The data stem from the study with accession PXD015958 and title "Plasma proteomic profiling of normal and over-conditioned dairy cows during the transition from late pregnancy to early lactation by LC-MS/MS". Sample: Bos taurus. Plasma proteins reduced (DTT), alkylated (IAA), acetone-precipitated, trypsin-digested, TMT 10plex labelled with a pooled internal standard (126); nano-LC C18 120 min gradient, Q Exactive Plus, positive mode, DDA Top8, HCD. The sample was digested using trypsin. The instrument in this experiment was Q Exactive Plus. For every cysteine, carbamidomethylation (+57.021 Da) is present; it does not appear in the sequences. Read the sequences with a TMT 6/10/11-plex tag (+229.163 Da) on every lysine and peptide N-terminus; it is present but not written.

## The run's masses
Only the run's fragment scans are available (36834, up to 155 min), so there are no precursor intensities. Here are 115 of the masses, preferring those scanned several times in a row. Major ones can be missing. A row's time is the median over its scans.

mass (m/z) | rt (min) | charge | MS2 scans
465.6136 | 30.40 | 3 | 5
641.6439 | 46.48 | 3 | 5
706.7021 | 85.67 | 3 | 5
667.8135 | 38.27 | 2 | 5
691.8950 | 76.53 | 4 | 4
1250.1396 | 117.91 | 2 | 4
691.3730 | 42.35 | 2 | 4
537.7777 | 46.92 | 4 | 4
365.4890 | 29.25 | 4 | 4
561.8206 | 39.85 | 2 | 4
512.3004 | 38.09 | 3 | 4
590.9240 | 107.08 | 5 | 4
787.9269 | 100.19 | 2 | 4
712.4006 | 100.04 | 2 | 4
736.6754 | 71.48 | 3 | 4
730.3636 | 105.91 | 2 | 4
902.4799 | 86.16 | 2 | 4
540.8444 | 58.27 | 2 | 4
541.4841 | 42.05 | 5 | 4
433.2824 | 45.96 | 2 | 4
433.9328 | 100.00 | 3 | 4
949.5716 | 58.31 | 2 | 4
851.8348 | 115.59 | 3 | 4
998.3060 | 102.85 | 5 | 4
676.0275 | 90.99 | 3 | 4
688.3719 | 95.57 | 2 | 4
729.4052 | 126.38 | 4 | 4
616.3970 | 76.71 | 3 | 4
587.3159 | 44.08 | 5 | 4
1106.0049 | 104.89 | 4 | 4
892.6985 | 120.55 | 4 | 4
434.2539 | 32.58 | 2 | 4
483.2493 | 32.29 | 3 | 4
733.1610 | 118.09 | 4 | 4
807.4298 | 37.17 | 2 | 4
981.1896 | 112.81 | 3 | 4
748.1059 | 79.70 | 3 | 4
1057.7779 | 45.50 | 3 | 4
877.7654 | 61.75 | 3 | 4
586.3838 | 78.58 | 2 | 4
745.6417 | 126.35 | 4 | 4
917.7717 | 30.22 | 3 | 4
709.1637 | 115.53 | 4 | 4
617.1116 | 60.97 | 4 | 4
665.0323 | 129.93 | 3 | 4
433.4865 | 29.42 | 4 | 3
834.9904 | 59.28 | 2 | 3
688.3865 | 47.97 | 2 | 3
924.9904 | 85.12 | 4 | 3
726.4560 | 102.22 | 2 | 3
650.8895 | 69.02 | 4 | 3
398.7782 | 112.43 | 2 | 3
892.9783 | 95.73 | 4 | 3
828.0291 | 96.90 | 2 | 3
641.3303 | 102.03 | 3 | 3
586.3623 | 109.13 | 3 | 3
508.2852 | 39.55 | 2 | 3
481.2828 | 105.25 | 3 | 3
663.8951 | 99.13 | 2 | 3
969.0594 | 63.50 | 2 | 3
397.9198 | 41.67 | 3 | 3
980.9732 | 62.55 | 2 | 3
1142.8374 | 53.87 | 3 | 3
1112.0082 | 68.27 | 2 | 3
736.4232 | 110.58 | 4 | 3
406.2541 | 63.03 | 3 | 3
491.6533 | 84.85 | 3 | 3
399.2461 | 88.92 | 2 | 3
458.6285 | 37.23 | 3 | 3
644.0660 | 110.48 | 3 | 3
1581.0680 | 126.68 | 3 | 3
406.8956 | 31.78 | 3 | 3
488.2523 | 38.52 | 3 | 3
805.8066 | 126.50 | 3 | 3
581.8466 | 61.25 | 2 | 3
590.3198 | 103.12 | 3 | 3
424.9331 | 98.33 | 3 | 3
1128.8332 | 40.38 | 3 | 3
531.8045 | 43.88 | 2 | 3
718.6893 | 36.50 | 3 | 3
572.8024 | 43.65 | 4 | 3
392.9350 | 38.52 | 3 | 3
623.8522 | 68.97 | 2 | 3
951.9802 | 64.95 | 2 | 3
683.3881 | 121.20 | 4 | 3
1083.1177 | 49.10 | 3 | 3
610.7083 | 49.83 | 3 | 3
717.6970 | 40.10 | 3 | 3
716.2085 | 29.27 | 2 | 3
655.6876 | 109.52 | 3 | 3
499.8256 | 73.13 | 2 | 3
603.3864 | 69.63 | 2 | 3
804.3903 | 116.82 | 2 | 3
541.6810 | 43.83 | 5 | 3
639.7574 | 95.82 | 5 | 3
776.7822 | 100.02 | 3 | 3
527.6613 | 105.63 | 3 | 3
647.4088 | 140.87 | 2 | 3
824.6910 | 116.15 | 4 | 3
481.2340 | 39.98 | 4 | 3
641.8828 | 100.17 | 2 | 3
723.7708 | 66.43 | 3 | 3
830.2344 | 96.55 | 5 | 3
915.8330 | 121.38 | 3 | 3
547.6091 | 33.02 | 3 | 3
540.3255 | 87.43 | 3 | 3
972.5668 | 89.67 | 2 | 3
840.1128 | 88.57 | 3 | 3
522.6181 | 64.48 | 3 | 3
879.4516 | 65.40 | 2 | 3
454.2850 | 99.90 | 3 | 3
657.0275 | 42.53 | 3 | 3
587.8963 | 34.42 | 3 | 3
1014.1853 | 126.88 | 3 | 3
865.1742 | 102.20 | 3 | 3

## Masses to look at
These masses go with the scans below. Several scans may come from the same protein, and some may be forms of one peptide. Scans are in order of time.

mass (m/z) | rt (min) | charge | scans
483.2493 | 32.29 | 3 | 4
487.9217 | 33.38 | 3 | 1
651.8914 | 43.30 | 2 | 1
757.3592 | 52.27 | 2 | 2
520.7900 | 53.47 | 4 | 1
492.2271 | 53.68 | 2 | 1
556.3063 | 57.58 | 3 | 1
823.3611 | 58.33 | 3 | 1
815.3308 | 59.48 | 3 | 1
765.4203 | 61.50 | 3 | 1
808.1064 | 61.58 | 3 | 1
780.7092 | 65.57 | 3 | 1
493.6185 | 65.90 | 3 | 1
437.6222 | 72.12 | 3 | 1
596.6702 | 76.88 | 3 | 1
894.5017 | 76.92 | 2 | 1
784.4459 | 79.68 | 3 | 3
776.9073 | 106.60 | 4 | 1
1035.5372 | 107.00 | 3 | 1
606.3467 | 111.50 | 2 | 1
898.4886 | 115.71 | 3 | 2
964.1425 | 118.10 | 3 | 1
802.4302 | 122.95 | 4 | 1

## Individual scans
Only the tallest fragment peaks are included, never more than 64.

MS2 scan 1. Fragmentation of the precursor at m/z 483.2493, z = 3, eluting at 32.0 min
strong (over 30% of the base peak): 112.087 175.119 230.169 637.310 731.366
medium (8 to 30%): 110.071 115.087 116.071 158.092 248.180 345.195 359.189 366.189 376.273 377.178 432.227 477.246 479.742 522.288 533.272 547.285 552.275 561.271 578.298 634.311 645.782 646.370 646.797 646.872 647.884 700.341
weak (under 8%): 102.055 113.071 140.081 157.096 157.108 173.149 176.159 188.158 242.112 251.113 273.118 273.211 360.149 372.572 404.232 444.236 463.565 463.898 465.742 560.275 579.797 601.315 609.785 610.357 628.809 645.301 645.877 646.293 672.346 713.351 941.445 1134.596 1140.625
Top hit: DSERPSGISDR (confidence 99%)
From: Ig-like domain-containing protein (A0AAA9SGJ8)
Assignments: y1 (175.119), y3 (377.178), y5 (547.285), y6 (634.311), y7 (731.366), y7++ (366.189), y8++ (444.236), y10++ (552.275), b1 (345.195), b2 (432.227), b3 (561.271), b4++ (359.189), b7++ (479.742), b9++ (579.797), b10++ (637.310), y1-H2O (157.108), y1-NH3 (158.092), y2-NH3 (273.118), y3-NH3 (360.149), y7-H2O (713.351), b4-NH3 (700.341), b7-NH3 (941.445), a2 (404.232), a3 (533.272), prec-H2O+++ (477.246), PSG internal (242.112), imm(E) (102.055), imm(R-NH3) (112.087), cleaved tag (230.169)

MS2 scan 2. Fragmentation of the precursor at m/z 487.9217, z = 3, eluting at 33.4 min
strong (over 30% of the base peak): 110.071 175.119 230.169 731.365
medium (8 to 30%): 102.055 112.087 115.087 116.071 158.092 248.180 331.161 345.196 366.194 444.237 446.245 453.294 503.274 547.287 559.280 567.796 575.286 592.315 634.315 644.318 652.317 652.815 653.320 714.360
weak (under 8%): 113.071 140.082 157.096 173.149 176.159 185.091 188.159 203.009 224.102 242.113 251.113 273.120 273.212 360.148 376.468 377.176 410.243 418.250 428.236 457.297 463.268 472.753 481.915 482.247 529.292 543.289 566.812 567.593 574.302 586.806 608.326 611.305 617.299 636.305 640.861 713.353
Relative to scan 1, this peptide measures about 14.02 Da heavier. Shared peaks include that scan's b1, y1, y3, y5, y6, y7 and y8++. Moved by the same mass, divided by the ion's charge: scan 1's b3 to 575.286, b4++ to 366.194, b9++ to 586.806, b10++ to 644.318, y10++ to 559.280.
Top hit: DSE[Methyl]RPSGISDR (confidence 70%)
From: Ig-like domain-containing protein (A0AAA9SGJ8), if the peptide is right
Assignments: y1 (175.119), y3 (377.176), y5 (547.287), y6 (634.315), y7 (731.365), y8++ (444.237), y10++ (559.280), b1 (345.196), b3 (575.286), b4++ (366.194), b8++ (543.289), b9++ (586.806), b10++ (644.318), y1-NH3 (158.092), y2-NH3 (273.120), y3-NH3 (360.148), y7-H2O (713.353), b4-NH3 (714.360), prec-H2O+++ (481.915), prec-NH3+++ (482.247), PS-CO internal (157.096), PS internal (185.091), PSG-H2O internal (224.102), PSG internal (242.113), imm(R-NH3) (112.087), cleaved tag (230.169)

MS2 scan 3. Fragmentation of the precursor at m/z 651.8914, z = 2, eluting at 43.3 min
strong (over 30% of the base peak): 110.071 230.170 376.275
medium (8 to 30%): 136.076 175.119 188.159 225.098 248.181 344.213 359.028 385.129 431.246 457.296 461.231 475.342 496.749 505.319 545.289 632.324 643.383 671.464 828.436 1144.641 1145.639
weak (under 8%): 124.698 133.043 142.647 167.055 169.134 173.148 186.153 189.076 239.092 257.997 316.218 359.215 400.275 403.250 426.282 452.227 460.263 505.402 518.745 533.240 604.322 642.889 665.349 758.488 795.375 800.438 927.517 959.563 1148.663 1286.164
Top hit: NSNSPVVK (confidence 99%)
From: Complement C1s subcomponent (C1S, Q0VCX1)
Assignments: y1 (376.275), y2 (475.342), y4 (671.464), y5 (758.488), y7 (959.563), b1 (344.213), b2 (431.246), b3 (545.289), b4 (632.324), b6 (828.436), b7 (927.517), a1 (316.218), a2 (403.250), a4 (604.322), prec-H2O++ (642.889), prec-NH3++ (643.383), cleaved tag (230.170)

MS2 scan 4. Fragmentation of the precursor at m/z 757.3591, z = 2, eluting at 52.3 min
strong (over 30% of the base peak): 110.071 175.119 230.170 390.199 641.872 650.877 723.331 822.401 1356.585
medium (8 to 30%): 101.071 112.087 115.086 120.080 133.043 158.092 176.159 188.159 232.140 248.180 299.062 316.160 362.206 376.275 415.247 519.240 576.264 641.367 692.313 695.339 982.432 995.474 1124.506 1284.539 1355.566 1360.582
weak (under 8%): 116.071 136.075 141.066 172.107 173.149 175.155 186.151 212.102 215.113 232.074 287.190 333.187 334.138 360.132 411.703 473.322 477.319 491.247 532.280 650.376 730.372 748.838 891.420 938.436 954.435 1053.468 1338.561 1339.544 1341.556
Top hit: CEGFVCAQTGR (confidence 99%)
From: Complement component C8 beta chain (C8B, A0AAA9TJ14)
Assignments: y1 (175.119), y2 (232.140), y3 (333.187), y5 (532.280), y6 (692.313), y9 (995.474), y10 (1124.506), b1 (390.199), b2 (519.240), b3 (576.264), b4 (723.331), b5 (822.401), b6 (982.432), b7 (1053.468), y1-NH3 (158.092), y2-NH3 (215.113), y3-NH3 (316.160), a1 (362.206), a2 (491.247), a4 (695.339), a6 (954.435), prec-NH3++ (748.838), EGF internal (334.138), CAQ internal (360.132), imm(Q) (101.071), imm(R-NH3) (112.087), imm(F) (120.080), imm(C(cam)) (133.043), cleaved tag (230.170)

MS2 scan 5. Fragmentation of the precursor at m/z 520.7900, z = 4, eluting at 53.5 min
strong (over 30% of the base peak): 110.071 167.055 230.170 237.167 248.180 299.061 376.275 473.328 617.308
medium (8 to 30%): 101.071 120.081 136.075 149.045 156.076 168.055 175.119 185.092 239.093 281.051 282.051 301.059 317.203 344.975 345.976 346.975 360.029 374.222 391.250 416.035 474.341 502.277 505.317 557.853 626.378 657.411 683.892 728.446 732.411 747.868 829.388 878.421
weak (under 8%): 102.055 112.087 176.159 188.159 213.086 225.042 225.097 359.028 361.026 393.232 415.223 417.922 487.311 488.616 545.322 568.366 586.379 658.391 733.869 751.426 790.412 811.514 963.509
Top hit: SGQDPDHFRPAGLPK (confidence 99%)
From: Serum amyloid A-4 protein (SAA4, Q32L76)
Assignments: y1 (376.275), y2 (473.328), y2++ (237.167), y6 (811.514), y8++ (557.853), y9++ (626.378), y9+++ (417.922), y10++ (683.892), y11++ (732.411), y11+++ (488.616), b1 (317.203), b2 (374.222), b3 (502.277), b4 (617.308), b6 (829.388), b12++ (747.868), DP-CO internal (185.092), DP internal (213.086), imm(Q) (101.071), imm(H) (110.071), imm(R-NH3) (112.087), imm(F) (120.081), cleaved tag (230.170)

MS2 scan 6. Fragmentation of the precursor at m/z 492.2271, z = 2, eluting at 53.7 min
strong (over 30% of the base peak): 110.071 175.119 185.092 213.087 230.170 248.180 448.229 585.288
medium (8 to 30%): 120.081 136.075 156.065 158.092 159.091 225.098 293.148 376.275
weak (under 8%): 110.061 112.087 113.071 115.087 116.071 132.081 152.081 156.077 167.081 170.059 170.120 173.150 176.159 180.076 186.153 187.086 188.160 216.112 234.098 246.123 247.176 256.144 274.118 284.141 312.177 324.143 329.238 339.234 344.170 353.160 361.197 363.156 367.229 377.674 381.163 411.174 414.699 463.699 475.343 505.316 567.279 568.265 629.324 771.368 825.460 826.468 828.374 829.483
Top hit: no peptide assigned

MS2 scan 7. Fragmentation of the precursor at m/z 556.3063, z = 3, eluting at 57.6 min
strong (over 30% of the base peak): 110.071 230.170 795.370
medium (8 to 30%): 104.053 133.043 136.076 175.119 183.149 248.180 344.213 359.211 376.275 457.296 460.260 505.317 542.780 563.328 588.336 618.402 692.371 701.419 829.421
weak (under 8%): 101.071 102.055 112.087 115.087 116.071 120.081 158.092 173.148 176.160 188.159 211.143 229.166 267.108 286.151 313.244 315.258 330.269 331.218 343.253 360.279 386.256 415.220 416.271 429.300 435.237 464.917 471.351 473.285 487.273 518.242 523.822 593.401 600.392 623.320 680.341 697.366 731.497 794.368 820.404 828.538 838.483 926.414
Top hit: NLMLHHEFLQR (confidence 99%)
From: Complement component C8 beta chain (C8B, A0AAA9TJ14)
Assignments: y1 (175.119), y4 (563.328), y5 (692.371), y6++ (415.220), b1 (344.213), b2 (457.296), b3 (588.336), b4 (701.419), b5 (838.483), y1-NH3 (158.092), y2-NH3 (286.151), a2 (429.300), imm(Q) (101.071), imm(E) (102.055), imm(M) (104.053), imm(H) (110.071), imm(R-NH3) (112.087), imm(F) (120.081), cleaved tag (230.170)

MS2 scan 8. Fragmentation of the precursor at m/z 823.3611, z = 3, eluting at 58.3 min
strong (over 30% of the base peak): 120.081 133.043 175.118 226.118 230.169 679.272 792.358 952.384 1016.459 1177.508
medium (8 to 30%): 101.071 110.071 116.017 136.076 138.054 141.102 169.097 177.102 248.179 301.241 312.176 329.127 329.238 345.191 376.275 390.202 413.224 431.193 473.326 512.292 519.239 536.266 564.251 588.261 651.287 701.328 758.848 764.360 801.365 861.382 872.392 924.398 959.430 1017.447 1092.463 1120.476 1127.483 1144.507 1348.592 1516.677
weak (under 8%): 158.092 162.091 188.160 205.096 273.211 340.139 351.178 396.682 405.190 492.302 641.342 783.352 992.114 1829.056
Top hit: CECICPAGFQGSACEVTHR (confidence 99%)
From: Complement component C8 beta chain (C8B, A0AAA9TJ14)
Assignments: y1 (175.118), y2 (312.176), y3 (413.224), y4 (512.292), y5 (641.342), y6 (801.365), y7 (872.392), y8 (959.430), y9 (1016.459), y10 (1144.507), y12 (1348.592), y14 (1516.677), y14++ (758.848), b1 (390.202), b2 (519.239), b3 (679.272), b4 (792.358), b5 (952.384), b7 (1120.476), b8 (1177.508), y1-NH3 (158.092), y6-H2O (783.352), y10-NH3 (1127.483), y10-NH3++ (564.251), y13-H2O++ (701.328), a3 (651.287), a4 (764.360), PA-CO internal (141.102), PA internal (169.097), GF-CO internal (177.102), GF internal (205.096), PAG internal (226.118), CPA internal (329.127), imm(Q) (101.071), imm(H) (110.071), imm(F) (120.081), imm(C(cam)) (133.043), cleaved tag (230.169)

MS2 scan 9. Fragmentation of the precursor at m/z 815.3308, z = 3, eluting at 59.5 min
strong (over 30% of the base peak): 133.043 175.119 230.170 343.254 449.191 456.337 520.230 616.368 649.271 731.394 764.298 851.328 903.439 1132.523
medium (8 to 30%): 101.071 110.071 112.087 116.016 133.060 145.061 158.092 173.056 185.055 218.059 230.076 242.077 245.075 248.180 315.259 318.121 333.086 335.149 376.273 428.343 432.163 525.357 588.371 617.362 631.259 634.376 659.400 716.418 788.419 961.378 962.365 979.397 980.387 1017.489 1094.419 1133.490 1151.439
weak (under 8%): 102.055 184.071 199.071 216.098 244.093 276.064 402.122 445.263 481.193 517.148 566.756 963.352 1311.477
Top hit: LLCN[Deamidated]GDNDCGDQSDEANCR selected as M+1 (confidence 90%)
From: Complement component C8 beta chain (C8B, A0AAA9TJ14)
Assignments: y1 (175.119), y2 (335.149), y3 (449.191), y4 (520.230), y5 (649.271), y6 (764.298), y7 (851.328), y8 (979.397), y9 (1094.419), y10 (1151.439), y11 (1311.477), b1 (343.254), b2 (456.337), b3 (616.368), b4 (731.394), b5 (788.419), b6 (903.439), b7 (1017.489), b8 (1132.523), y1-NH3 (158.092), y2-NH3 (318.121), y3-NH3 (432.163), y5-H2O (631.259), y8-H2O (961.378), y8-NH3 (962.365), y8-H2O++ (481.193), a1 (315.259), a2 (428.343), a3 (588.371), N[Deamidated]G-CO internal (145.061), N[Deamidated]G internal (173.056), QS internal (216.098), CG internal (218.059), DN internal (230.076), DQ internal (244.093), DE internal (245.075), CN[Deamidated] internal (276.064), CN[Deamidated]G internal (333.086), N[Deamidated]GDN internal (402.122), imm(Q) (101.071), imm(E) (102.055), imm(R-NH3) (112.087), imm(C(cam)) (133.043), cleaved tag (230.170)

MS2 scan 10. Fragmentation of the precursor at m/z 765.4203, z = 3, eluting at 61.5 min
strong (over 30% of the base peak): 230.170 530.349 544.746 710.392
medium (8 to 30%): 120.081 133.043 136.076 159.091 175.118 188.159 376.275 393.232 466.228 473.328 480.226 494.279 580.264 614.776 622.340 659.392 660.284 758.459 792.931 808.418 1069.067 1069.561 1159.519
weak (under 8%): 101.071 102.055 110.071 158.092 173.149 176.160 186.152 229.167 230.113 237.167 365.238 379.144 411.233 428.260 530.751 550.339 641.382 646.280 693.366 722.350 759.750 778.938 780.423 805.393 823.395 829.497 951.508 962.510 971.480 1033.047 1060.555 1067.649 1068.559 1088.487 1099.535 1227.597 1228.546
Top hit: YTQWYQQKPGQGPVR (confidence 99%)
From: Ig-like domain-containing protein (A0AAA9SGJ8)
Assignments: y1 (175.118), y4 (428.260), y7 (710.392), y8 (1067.649), y14++ (951.508), b1 (393.232), b2 (494.279), b3 (622.340), b4 (808.418), b5 (971.480), b6 (1099.535), b7 (1227.597), b8++ (792.931), b12++ (962.510), y1-NH3 (158.092), y4-NH3 (411.233), y7-NH3 (693.366), a1 (365.238), a4 (780.423), prec-NH3+++ (759.750), imm(Q) (101.071), imm(Y) (136.076), imm(W) (159.091), cleaved tag (230.170)

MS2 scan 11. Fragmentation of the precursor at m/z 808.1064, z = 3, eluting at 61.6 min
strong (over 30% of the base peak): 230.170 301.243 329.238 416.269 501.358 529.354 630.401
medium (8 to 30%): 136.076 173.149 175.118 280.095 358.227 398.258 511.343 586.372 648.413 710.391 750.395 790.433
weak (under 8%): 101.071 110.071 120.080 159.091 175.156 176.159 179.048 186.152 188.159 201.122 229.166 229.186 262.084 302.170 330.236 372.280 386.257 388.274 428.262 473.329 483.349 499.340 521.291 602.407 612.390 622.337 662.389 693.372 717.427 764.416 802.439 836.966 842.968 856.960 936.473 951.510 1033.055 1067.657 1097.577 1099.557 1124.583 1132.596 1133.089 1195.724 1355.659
Against scan 10, the neutral mass is about 128.06 Da heavier. Recurring here: that scan's y1, y4, y7, y8 and y14++. Shifted by that mass: scan 10's b1 to 521.291 (b2 here), b2 to 622.337 (b3 here), b3 to 750.395 (b4 here), b4 to 936.473 (b5 here), b5 to 1099.557 (b6 here).
Top hit: QYTQWYQQKPGQGPVR (confidence 90%)
From: Ig-like domain-containing protein (A0AAA9SGJ8)
Assignments: y1 (175.118), y4 (428.262), y7 (710.391), y8 (1067.657), y9 (1195.724), y10++ (662.389), y12++ (836.966), y14++ (951.510), y15++ (1033.055), b1 (358.227), b2 (521.291), b3 (622.337), b4 (750.395), b5 (936.473), b6 (1099.557), b8 (1355.659), b9++ (856.960), b15++ (1124.583), y7-NH3 (693.372), a1 (330.236), prec-NH3+++ (802.439), imm(Q) (101.071), imm(Y) (136.076), imm(W) (159.091), cleaved tag (230.170)

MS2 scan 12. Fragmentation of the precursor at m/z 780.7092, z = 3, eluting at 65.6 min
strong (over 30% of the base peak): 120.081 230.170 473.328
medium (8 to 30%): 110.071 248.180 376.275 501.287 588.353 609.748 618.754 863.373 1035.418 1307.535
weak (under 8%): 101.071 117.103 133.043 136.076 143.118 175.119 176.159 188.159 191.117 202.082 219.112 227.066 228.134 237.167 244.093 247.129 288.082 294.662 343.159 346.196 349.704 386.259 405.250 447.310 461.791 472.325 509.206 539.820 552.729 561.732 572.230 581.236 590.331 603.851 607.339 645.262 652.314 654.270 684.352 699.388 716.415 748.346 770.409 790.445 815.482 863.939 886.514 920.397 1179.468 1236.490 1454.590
Top hit: GVDSCDGDSGGAFAVQDPK (confidence 99%)
From: Complement C1s subcomponent (C1S, Q0VCX1)
Assignments: y1 (376.275), y2 (473.328), y2++ (237.167), y3 (588.353), y4 (716.415), y5 (815.482), y6 (886.514), b2 (386.259), b3 (501.287), b5 (748.346), b6 (863.373), b7 (920.397), b8 (1035.418), b10 (1179.468), b11 (1236.490), b12 (1307.535), b13 (1454.590), y4-NH3 (699.388), y4-H2O++ (349.704), AF-CO internal (191.117), SGG internal (202.082), AF internal (219.112), VQ internal (228.134), QD internal (244.093), DGD internal (288.082), VQD internal (343.159), imm(Q) (101.071), imm(F) (120.081), imm(C(cam)) (133.043), cleaved tag (230.170)

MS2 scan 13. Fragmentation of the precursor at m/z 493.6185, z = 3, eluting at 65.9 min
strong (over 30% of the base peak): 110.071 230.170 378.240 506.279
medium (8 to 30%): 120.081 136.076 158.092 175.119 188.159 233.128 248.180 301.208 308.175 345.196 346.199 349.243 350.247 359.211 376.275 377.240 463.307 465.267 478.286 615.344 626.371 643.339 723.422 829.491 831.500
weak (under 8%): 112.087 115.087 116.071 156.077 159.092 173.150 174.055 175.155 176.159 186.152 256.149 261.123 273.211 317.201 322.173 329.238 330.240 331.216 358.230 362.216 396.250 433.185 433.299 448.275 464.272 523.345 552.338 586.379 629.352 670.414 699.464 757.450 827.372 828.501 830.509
Top hit: EFHIPYSK (confidence 99%)
From: Complement C1s subcomponent (C1S, Q0VCX1)
Assignments: y1 (376.275), y2 (463.307), y3 (626.371), y4 (723.422), y4++ (362.216), b1 (359.211), b2 (506.279), b3 (643.339), b3++ (322.173), a1 (331.216), a2 (478.286), a3 (615.344), imm(H) (110.071), imm(F) (120.081), imm(Y) (136.076), cleaved tag (230.170)

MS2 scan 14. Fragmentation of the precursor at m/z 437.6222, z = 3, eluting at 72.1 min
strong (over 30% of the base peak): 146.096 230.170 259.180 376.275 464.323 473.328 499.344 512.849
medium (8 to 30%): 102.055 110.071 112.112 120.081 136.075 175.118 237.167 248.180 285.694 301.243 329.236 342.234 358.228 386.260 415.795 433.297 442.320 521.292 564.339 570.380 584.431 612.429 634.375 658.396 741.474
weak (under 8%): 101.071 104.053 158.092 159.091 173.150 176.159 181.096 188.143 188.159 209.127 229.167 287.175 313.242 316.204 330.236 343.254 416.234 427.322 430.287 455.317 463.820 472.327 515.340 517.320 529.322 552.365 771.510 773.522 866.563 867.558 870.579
Top hit: VLGIEPPK (confidence 90%)
From: Complement C1s subcomponent (C1S, Q0VCX1)
Assignments: y1 (376.275), y2 (473.328), y2++ (237.167), y3 (570.380), y3++ (285.694), b1 (329.236), b2 (442.320), b3 (499.344), b4 (612.429), b5 (741.474), y2-H2O (455.317), a1 (301.243), a4 (584.431), imm(E) (102.055), cleaved tag (230.170)

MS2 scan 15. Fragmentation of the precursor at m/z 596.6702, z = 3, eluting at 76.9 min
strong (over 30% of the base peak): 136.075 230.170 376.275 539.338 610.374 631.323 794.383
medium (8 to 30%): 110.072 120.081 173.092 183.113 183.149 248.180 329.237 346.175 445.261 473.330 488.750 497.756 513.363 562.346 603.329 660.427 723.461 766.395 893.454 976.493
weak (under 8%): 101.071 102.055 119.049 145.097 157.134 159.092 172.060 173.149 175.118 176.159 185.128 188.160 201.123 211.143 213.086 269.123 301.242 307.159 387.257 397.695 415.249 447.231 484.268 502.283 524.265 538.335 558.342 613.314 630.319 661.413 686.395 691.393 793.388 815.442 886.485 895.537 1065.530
Top hit: GGASEYVTALAYK (confidence 99%)
From: Complement component C8 beta chain (C8B, A0AAA9TJ14)
Assignments: y1 (376.275), y2 (539.338), y3 (610.374), y4 (723.461), y6 (895.537), b3 (415.249), b4 (502.283), b5 (631.323), b6 (794.383), b7 (893.454), b9 (1065.530), b4-H2O (484.268), b5-H2O (613.314), b8-H2O (976.493), a3 (387.257), a5 (603.329), a6 (766.395), TA-CO internal (145.097), AL-CO internal (157.134), TA internal (173.092), VT-H2O internal (183.113), AL internal (185.128), VT internal (201.123), imm(E) (102.055), imm(Y) (136.075), cleaved tag (230.170)

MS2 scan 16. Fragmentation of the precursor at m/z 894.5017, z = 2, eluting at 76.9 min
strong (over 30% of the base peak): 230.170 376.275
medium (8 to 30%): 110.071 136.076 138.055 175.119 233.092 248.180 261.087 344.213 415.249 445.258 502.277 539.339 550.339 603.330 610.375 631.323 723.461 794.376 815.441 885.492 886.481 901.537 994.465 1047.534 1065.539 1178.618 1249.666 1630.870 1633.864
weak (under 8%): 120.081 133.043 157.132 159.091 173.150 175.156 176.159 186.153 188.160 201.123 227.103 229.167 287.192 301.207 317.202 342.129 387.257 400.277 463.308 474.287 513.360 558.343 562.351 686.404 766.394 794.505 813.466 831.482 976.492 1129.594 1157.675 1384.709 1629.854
Same neutral mass as scan 15, in a different charge state and at about the same time. Shared peaks include scan 15's b4, b5, b6, b9, y1, y2, y3 and y4.
Top hit: GGASEYVTALAYK (confidence 99%)
From: Complement component C8 beta chain (C8B, A0AAA9TJ14)
Assignments: y1 (376.275), y2 (539.339), y3 (610.375), y4 (723.461), y5 (794.505), y8 (1157.675), b1 (287.192), b2 (344.213), b3 (415.249), b4 (502.277), b5 (631.323), b6 (794.376), b9 (1065.539), b10 (1178.618), b11 (1249.666), b8-H2O (976.492), b9-H2O (1047.534), a3 (387.257), a4 (474.287), a5 (603.330), a6 (766.394), prec-H2O++ (885.492), VT internal (201.123), imm(Y) (136.076), cleaved tag (230.170)

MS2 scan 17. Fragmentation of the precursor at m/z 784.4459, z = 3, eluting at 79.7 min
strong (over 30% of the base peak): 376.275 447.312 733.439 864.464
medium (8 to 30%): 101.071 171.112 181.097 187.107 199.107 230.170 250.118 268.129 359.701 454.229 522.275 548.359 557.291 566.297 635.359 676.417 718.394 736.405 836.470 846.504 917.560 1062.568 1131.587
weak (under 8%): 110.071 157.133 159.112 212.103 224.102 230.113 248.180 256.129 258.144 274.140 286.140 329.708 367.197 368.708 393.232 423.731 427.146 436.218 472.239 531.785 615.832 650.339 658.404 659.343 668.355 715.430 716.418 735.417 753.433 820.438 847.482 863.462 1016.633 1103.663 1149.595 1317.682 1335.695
Top hit: YELTQPTSVSVALGQTAK (confidence 99%)
From: Ig-like domain-containing protein (A0AAA9SGJ8)
Assignments: y1 (376.275), y2 (447.312), y3 (548.359), y4 (676.417), y5 (733.439), y7 (917.560), y8 (1016.633), y9 (1103.663), b1 (393.232), b2 (522.275), b3 (635.359), b4 (736.405), b5 (864.464), b7 (1062.568), b8 (1149.595), b10 (1335.695), y4-H2O (658.404), y4-H2O++ (329.708), y5-H2O (715.430), y5-NH3 (716.418), b4-H2O (718.394), b8-H2O (1131.587), b10-H2O (1317.682), a5 (836.470), SV-CO internal (159.112), VA internal (171.112), PT-H2O internal (181.097), SV internal (187.107), PT internal (199.107), TQ-H2O internal (212.103), TQ internal (230.113), SVS-H2O internal (256.129), SVA internal (258.144), PTS-H2O internal (268.129), SVS internal (274.140), PTS internal (286.140), ELTQ internal (472.239), imm(Q) (101.071), cleaved tag (230.170)

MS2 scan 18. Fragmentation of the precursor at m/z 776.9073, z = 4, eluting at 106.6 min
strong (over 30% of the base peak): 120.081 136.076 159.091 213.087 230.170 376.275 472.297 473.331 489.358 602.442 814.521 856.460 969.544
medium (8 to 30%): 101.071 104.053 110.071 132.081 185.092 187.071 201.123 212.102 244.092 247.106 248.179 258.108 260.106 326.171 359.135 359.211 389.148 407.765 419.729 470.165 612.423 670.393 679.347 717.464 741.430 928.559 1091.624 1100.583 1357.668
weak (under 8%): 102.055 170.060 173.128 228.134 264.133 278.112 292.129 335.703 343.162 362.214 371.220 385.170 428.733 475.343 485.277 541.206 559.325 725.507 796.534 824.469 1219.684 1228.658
Top hit: ELPTADLMQEWGDAVQYNPDIIK (confidence 99%)
From: Complement component C8 beta chain (C8B, A0AAA9TJ14)
Assignments: y1 (376.275), y2 (489.358), y3 (602.442), y4 (717.464), y5 (814.521), y5++ (407.765), y6 (928.559), y7 (1091.624), y8 (1219.684), b1 (359.211), b2 (472.297), b4 (670.393), b5 (741.430), b6 (856.460), b7 (969.544), b8 (1100.583), b10 (1357.668), PD-CO internal (185.092), AD internal (187.071), NP internal (212.102), PD internal (213.087), VQ internal (228.134), GDA internal (244.092), QE internal (258.108), MQ internal (260.106), QY-CO internal (264.133), YN internal (278.112), QY internal (292.129), PDI internal (326.171), GDAV internal (343.162), WGD internal (359.135), PTAD internal (385.170), MQE internal (389.148), imm(Q) (101.071), imm(E) (102.055), imm(M) (104.053), imm(Y) (136.076), imm(W) (159.091), cleaved tag (230.170)

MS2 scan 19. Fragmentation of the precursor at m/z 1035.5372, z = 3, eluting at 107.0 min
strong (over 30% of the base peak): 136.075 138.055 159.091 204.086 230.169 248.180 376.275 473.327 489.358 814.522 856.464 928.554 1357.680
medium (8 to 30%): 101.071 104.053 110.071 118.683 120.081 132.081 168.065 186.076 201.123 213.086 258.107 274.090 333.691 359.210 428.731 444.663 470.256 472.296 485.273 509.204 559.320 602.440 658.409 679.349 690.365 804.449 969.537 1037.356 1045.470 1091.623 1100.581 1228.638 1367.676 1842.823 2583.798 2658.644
Same neutral mass as scan 18, in a different charge state and at about the same time. Shared peaks include that scan's b8, b10, y1, y2, y3, y5, y6 and y7.
Top hit: ELPTADLMQEWGDAVQYNPDIIK (confidence 99%)
From: Complement component C8 beta chain (C8B, A0AAA9TJ14)
Assignments: y1 (376.275), y2 (489.358), y3 (602.440), y5 (814.522), y6 (928.554), y7 (1091.623), b1 (359.210), b2 (472.296), b6 (856.464), b7 (969.537), b8 (1100.581), b9 (1228.638), b10 (1357.680), PD internal (213.086), QE internal (258.107), imm(Q) (101.071), imm(M) (104.053), imm(Y) (136.075), imm(W) (159.091), cleaved tag (230.169)

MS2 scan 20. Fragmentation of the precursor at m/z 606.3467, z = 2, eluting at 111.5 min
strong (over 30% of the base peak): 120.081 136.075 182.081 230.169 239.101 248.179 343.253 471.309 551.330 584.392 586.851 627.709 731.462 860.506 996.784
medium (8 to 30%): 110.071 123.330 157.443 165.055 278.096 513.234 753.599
Top hit: IAGIFELGY (confidence 99%)
From: Complement component C8 beta chain (C8B, A0AAA9TJ14)
Assignments: y1 (182.081), y2 (239.101), b1 (343.253), b3 (471.309), b4 (584.392), b5 (731.462), b6 (860.506), imm(F) (120.081), imm(Y) (136.075), cleaved tag (230.169)

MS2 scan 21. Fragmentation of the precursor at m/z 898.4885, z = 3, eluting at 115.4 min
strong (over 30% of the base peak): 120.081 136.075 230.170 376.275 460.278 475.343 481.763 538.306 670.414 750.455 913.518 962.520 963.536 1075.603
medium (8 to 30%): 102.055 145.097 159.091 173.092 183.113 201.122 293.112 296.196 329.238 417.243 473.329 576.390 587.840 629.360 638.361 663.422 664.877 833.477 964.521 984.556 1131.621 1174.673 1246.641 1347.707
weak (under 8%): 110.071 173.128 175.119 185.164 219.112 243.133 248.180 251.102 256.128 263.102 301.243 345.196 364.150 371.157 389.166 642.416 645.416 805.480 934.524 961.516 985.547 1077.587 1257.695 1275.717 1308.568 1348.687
Top hit: VMPLYELVTATDFAYSSTVK (confidence 99%)
From: Complement component C8 beta chain (C8B, A0AAA9TJ14)
Assignments: y1 (376.275), y2 (475.343), y3 (576.390), y4 (663.422), y5 (750.455), y6 (913.518), y7 (984.556), y8 (1131.621), y9 (1246.641), y10 (1347.707), b1 (329.238), b2 (460.278), b4 (670.414), b5 (833.477), b6 (962.520), b7 (1075.603), b8 (1174.673), b9 (1275.717), y4-H2O (645.416), a1 (301.243), a4 (642.416), a5 (805.480), a6 (934.524), TA-CO internal (145.097), TA internal (173.092), VT-CO internal (173.128), VT-H2O internal (183.113), VT internal (201.122), FA internal (219.112), EL internal (243.133), YS internal (251.102), DF internal (263.102), YE internal (293.112), TDF internal (364.150), TATD internal (389.166), imm(E) (102.055), imm(F) (120.081), imm(Y) (136.075), cleaved tag (230.170)

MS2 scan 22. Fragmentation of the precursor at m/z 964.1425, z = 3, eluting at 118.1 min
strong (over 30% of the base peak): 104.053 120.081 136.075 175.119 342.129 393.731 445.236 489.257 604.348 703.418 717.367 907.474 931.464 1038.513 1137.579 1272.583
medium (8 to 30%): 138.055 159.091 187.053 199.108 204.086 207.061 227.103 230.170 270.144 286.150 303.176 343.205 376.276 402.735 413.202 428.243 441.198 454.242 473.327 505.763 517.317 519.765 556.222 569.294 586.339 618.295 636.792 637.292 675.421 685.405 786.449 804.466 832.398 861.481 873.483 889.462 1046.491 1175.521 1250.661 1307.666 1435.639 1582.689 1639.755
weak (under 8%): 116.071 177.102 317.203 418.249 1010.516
Top hit: STVSVTCMVTGFYPEDVAVEWQR (confidence 75%)
Assignments: y1 (175.119), y2 (303.176), y3 (489.257), y4 (618.295), y5 (717.367), b1 (317.203), b2 (418.249), b3 (517.317), b4 (604.348), b5 (703.418), b6 (804.466), y2-NH3 (286.150), b4-H2O (586.339), b5-H2O (685.405), b6-H2O (786.449), a5 (675.421), PED internal (342.129), PEDV internal (441.198), imm(M) (104.053), imm(F) (120.081), imm(Y) (136.075), imm(W) (159.091), cleaved tag (230.170)

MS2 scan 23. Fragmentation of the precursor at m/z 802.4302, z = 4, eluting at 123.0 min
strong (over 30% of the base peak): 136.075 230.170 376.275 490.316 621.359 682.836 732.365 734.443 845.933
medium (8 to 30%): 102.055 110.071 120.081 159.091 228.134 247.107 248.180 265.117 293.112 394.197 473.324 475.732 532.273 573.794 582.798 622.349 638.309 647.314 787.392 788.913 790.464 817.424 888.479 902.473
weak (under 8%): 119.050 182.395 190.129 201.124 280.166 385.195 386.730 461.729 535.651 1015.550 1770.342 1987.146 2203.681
Top hit: DFGTHYITEAVLGGIYEYTLIMNK (confidence 99%)
From: Complement component C8 beta chain (C8B, A0AAA9TJ14)
Assignments: y1 (376.275), y2 (490.316), y3 (621.359), y4 (734.443), b5 (787.392), b5++ (394.197), b6++ (475.732), b7++ (532.273), b8++ (582.798), b9++ (647.314), b10++ (682.836), b11++ (732.365), b12++ (788.913), b13++ (817.424), b14++ (845.933), b15++ (902.473), b5-H2O++ (385.195), b8-H2O++ (573.794), b9-H2O++ (638.309), LGG internal (228.134), YT-H2O internal (247.107), YT internal (265.117), YE internal (293.112), imm(E) (102.055), imm(H) (110.071), imm(F) (120.081), imm(Y) (136.075), cleaved tag (230.170)

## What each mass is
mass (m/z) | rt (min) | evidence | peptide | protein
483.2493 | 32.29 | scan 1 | DSERPSGISDR | Ig-like domain-containing protein (A0AAA9SGJ8)
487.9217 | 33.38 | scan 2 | DSE[Methyl]RPSGISDR (uncertain) | Ig-like domain-containing protein (A0AAA9SGJ8), if the peptide is right
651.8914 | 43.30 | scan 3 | NSNSPVVK | C1S
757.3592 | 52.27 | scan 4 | CEGFVCAQTGR | C8B
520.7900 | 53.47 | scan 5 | SGQDPDHFRPAGLPK | SAA4
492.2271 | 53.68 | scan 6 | unassigned | -
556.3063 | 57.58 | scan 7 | NLMLHHEFLQR | C8B
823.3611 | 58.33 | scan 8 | CECICPAGFQGSACEVTHR | C8B
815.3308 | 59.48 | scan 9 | LLCN[Deamidated]GDNDCGDQSDEANCR selected as M+1 | C8B
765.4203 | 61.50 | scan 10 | YTQWYQQKPGQGPVR | Ig-like domain-containing protein (A0AAA9SGJ8)
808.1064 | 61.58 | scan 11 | QYTQWYQQKPGQGPVR | Ig-like domain-containing protein (A0AAA9SGJ8)
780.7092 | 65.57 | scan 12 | GVDSCDGDSGGAFAVQDPK | C1S
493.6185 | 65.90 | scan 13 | EFHIPYSK | C1S
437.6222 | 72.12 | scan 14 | VLGIEPPK | C1S
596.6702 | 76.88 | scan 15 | GGASEYVTALAYK | C8B
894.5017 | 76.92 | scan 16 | GGASEYVTALAYK | C8B
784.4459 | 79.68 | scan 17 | YELTQPTSVSVALGQTAK | Ig-like domain-containing protein (A0AAA9SGJ8)
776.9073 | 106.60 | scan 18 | ELPTADLMQEWGDAVQYNPDIIK | C8B
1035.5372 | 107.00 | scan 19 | ELPTADLMQEWGDAVQYNPDIIK | C8B
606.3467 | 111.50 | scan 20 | IAGIFELGY | C8B
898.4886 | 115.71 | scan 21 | VMPLYELVTATDFAYSSTVK | C8B
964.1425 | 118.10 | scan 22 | STVSVTCMVTGFYPEDVAVEWQR (uncertain) | -
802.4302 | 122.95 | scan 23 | DFGTHYITEAVLGGIYEYTLIMNK | C8B

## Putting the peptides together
- Scans 1, 10, 11 and 17: 4 peptides of Ig-like domain-containing protein (A0AAA9SGJ8). These scans cover residues 2-19, 30-45 and 50-60 of its 103 residues. Scan 2 may belong here too.
- Scans 3, 12, 13 and 14: 4 peptides of Complement C1s subcomponent (C1S, Q0VCX1). These scans cover residues 90-105, 413-420 and 624-642 of its 689 residues.
- Scans 4, 7, 8, 9, 15, 16, 18, 19, 20, 21 and 23: 9 peptides of Complement component C8 beta chain (C8B, A0AAA9TJ14). These scans cover residues 122-132, 138-156, 260-268, 310-320, 339-362, 429-464, 467-486 and 521-539 of its 590 residues.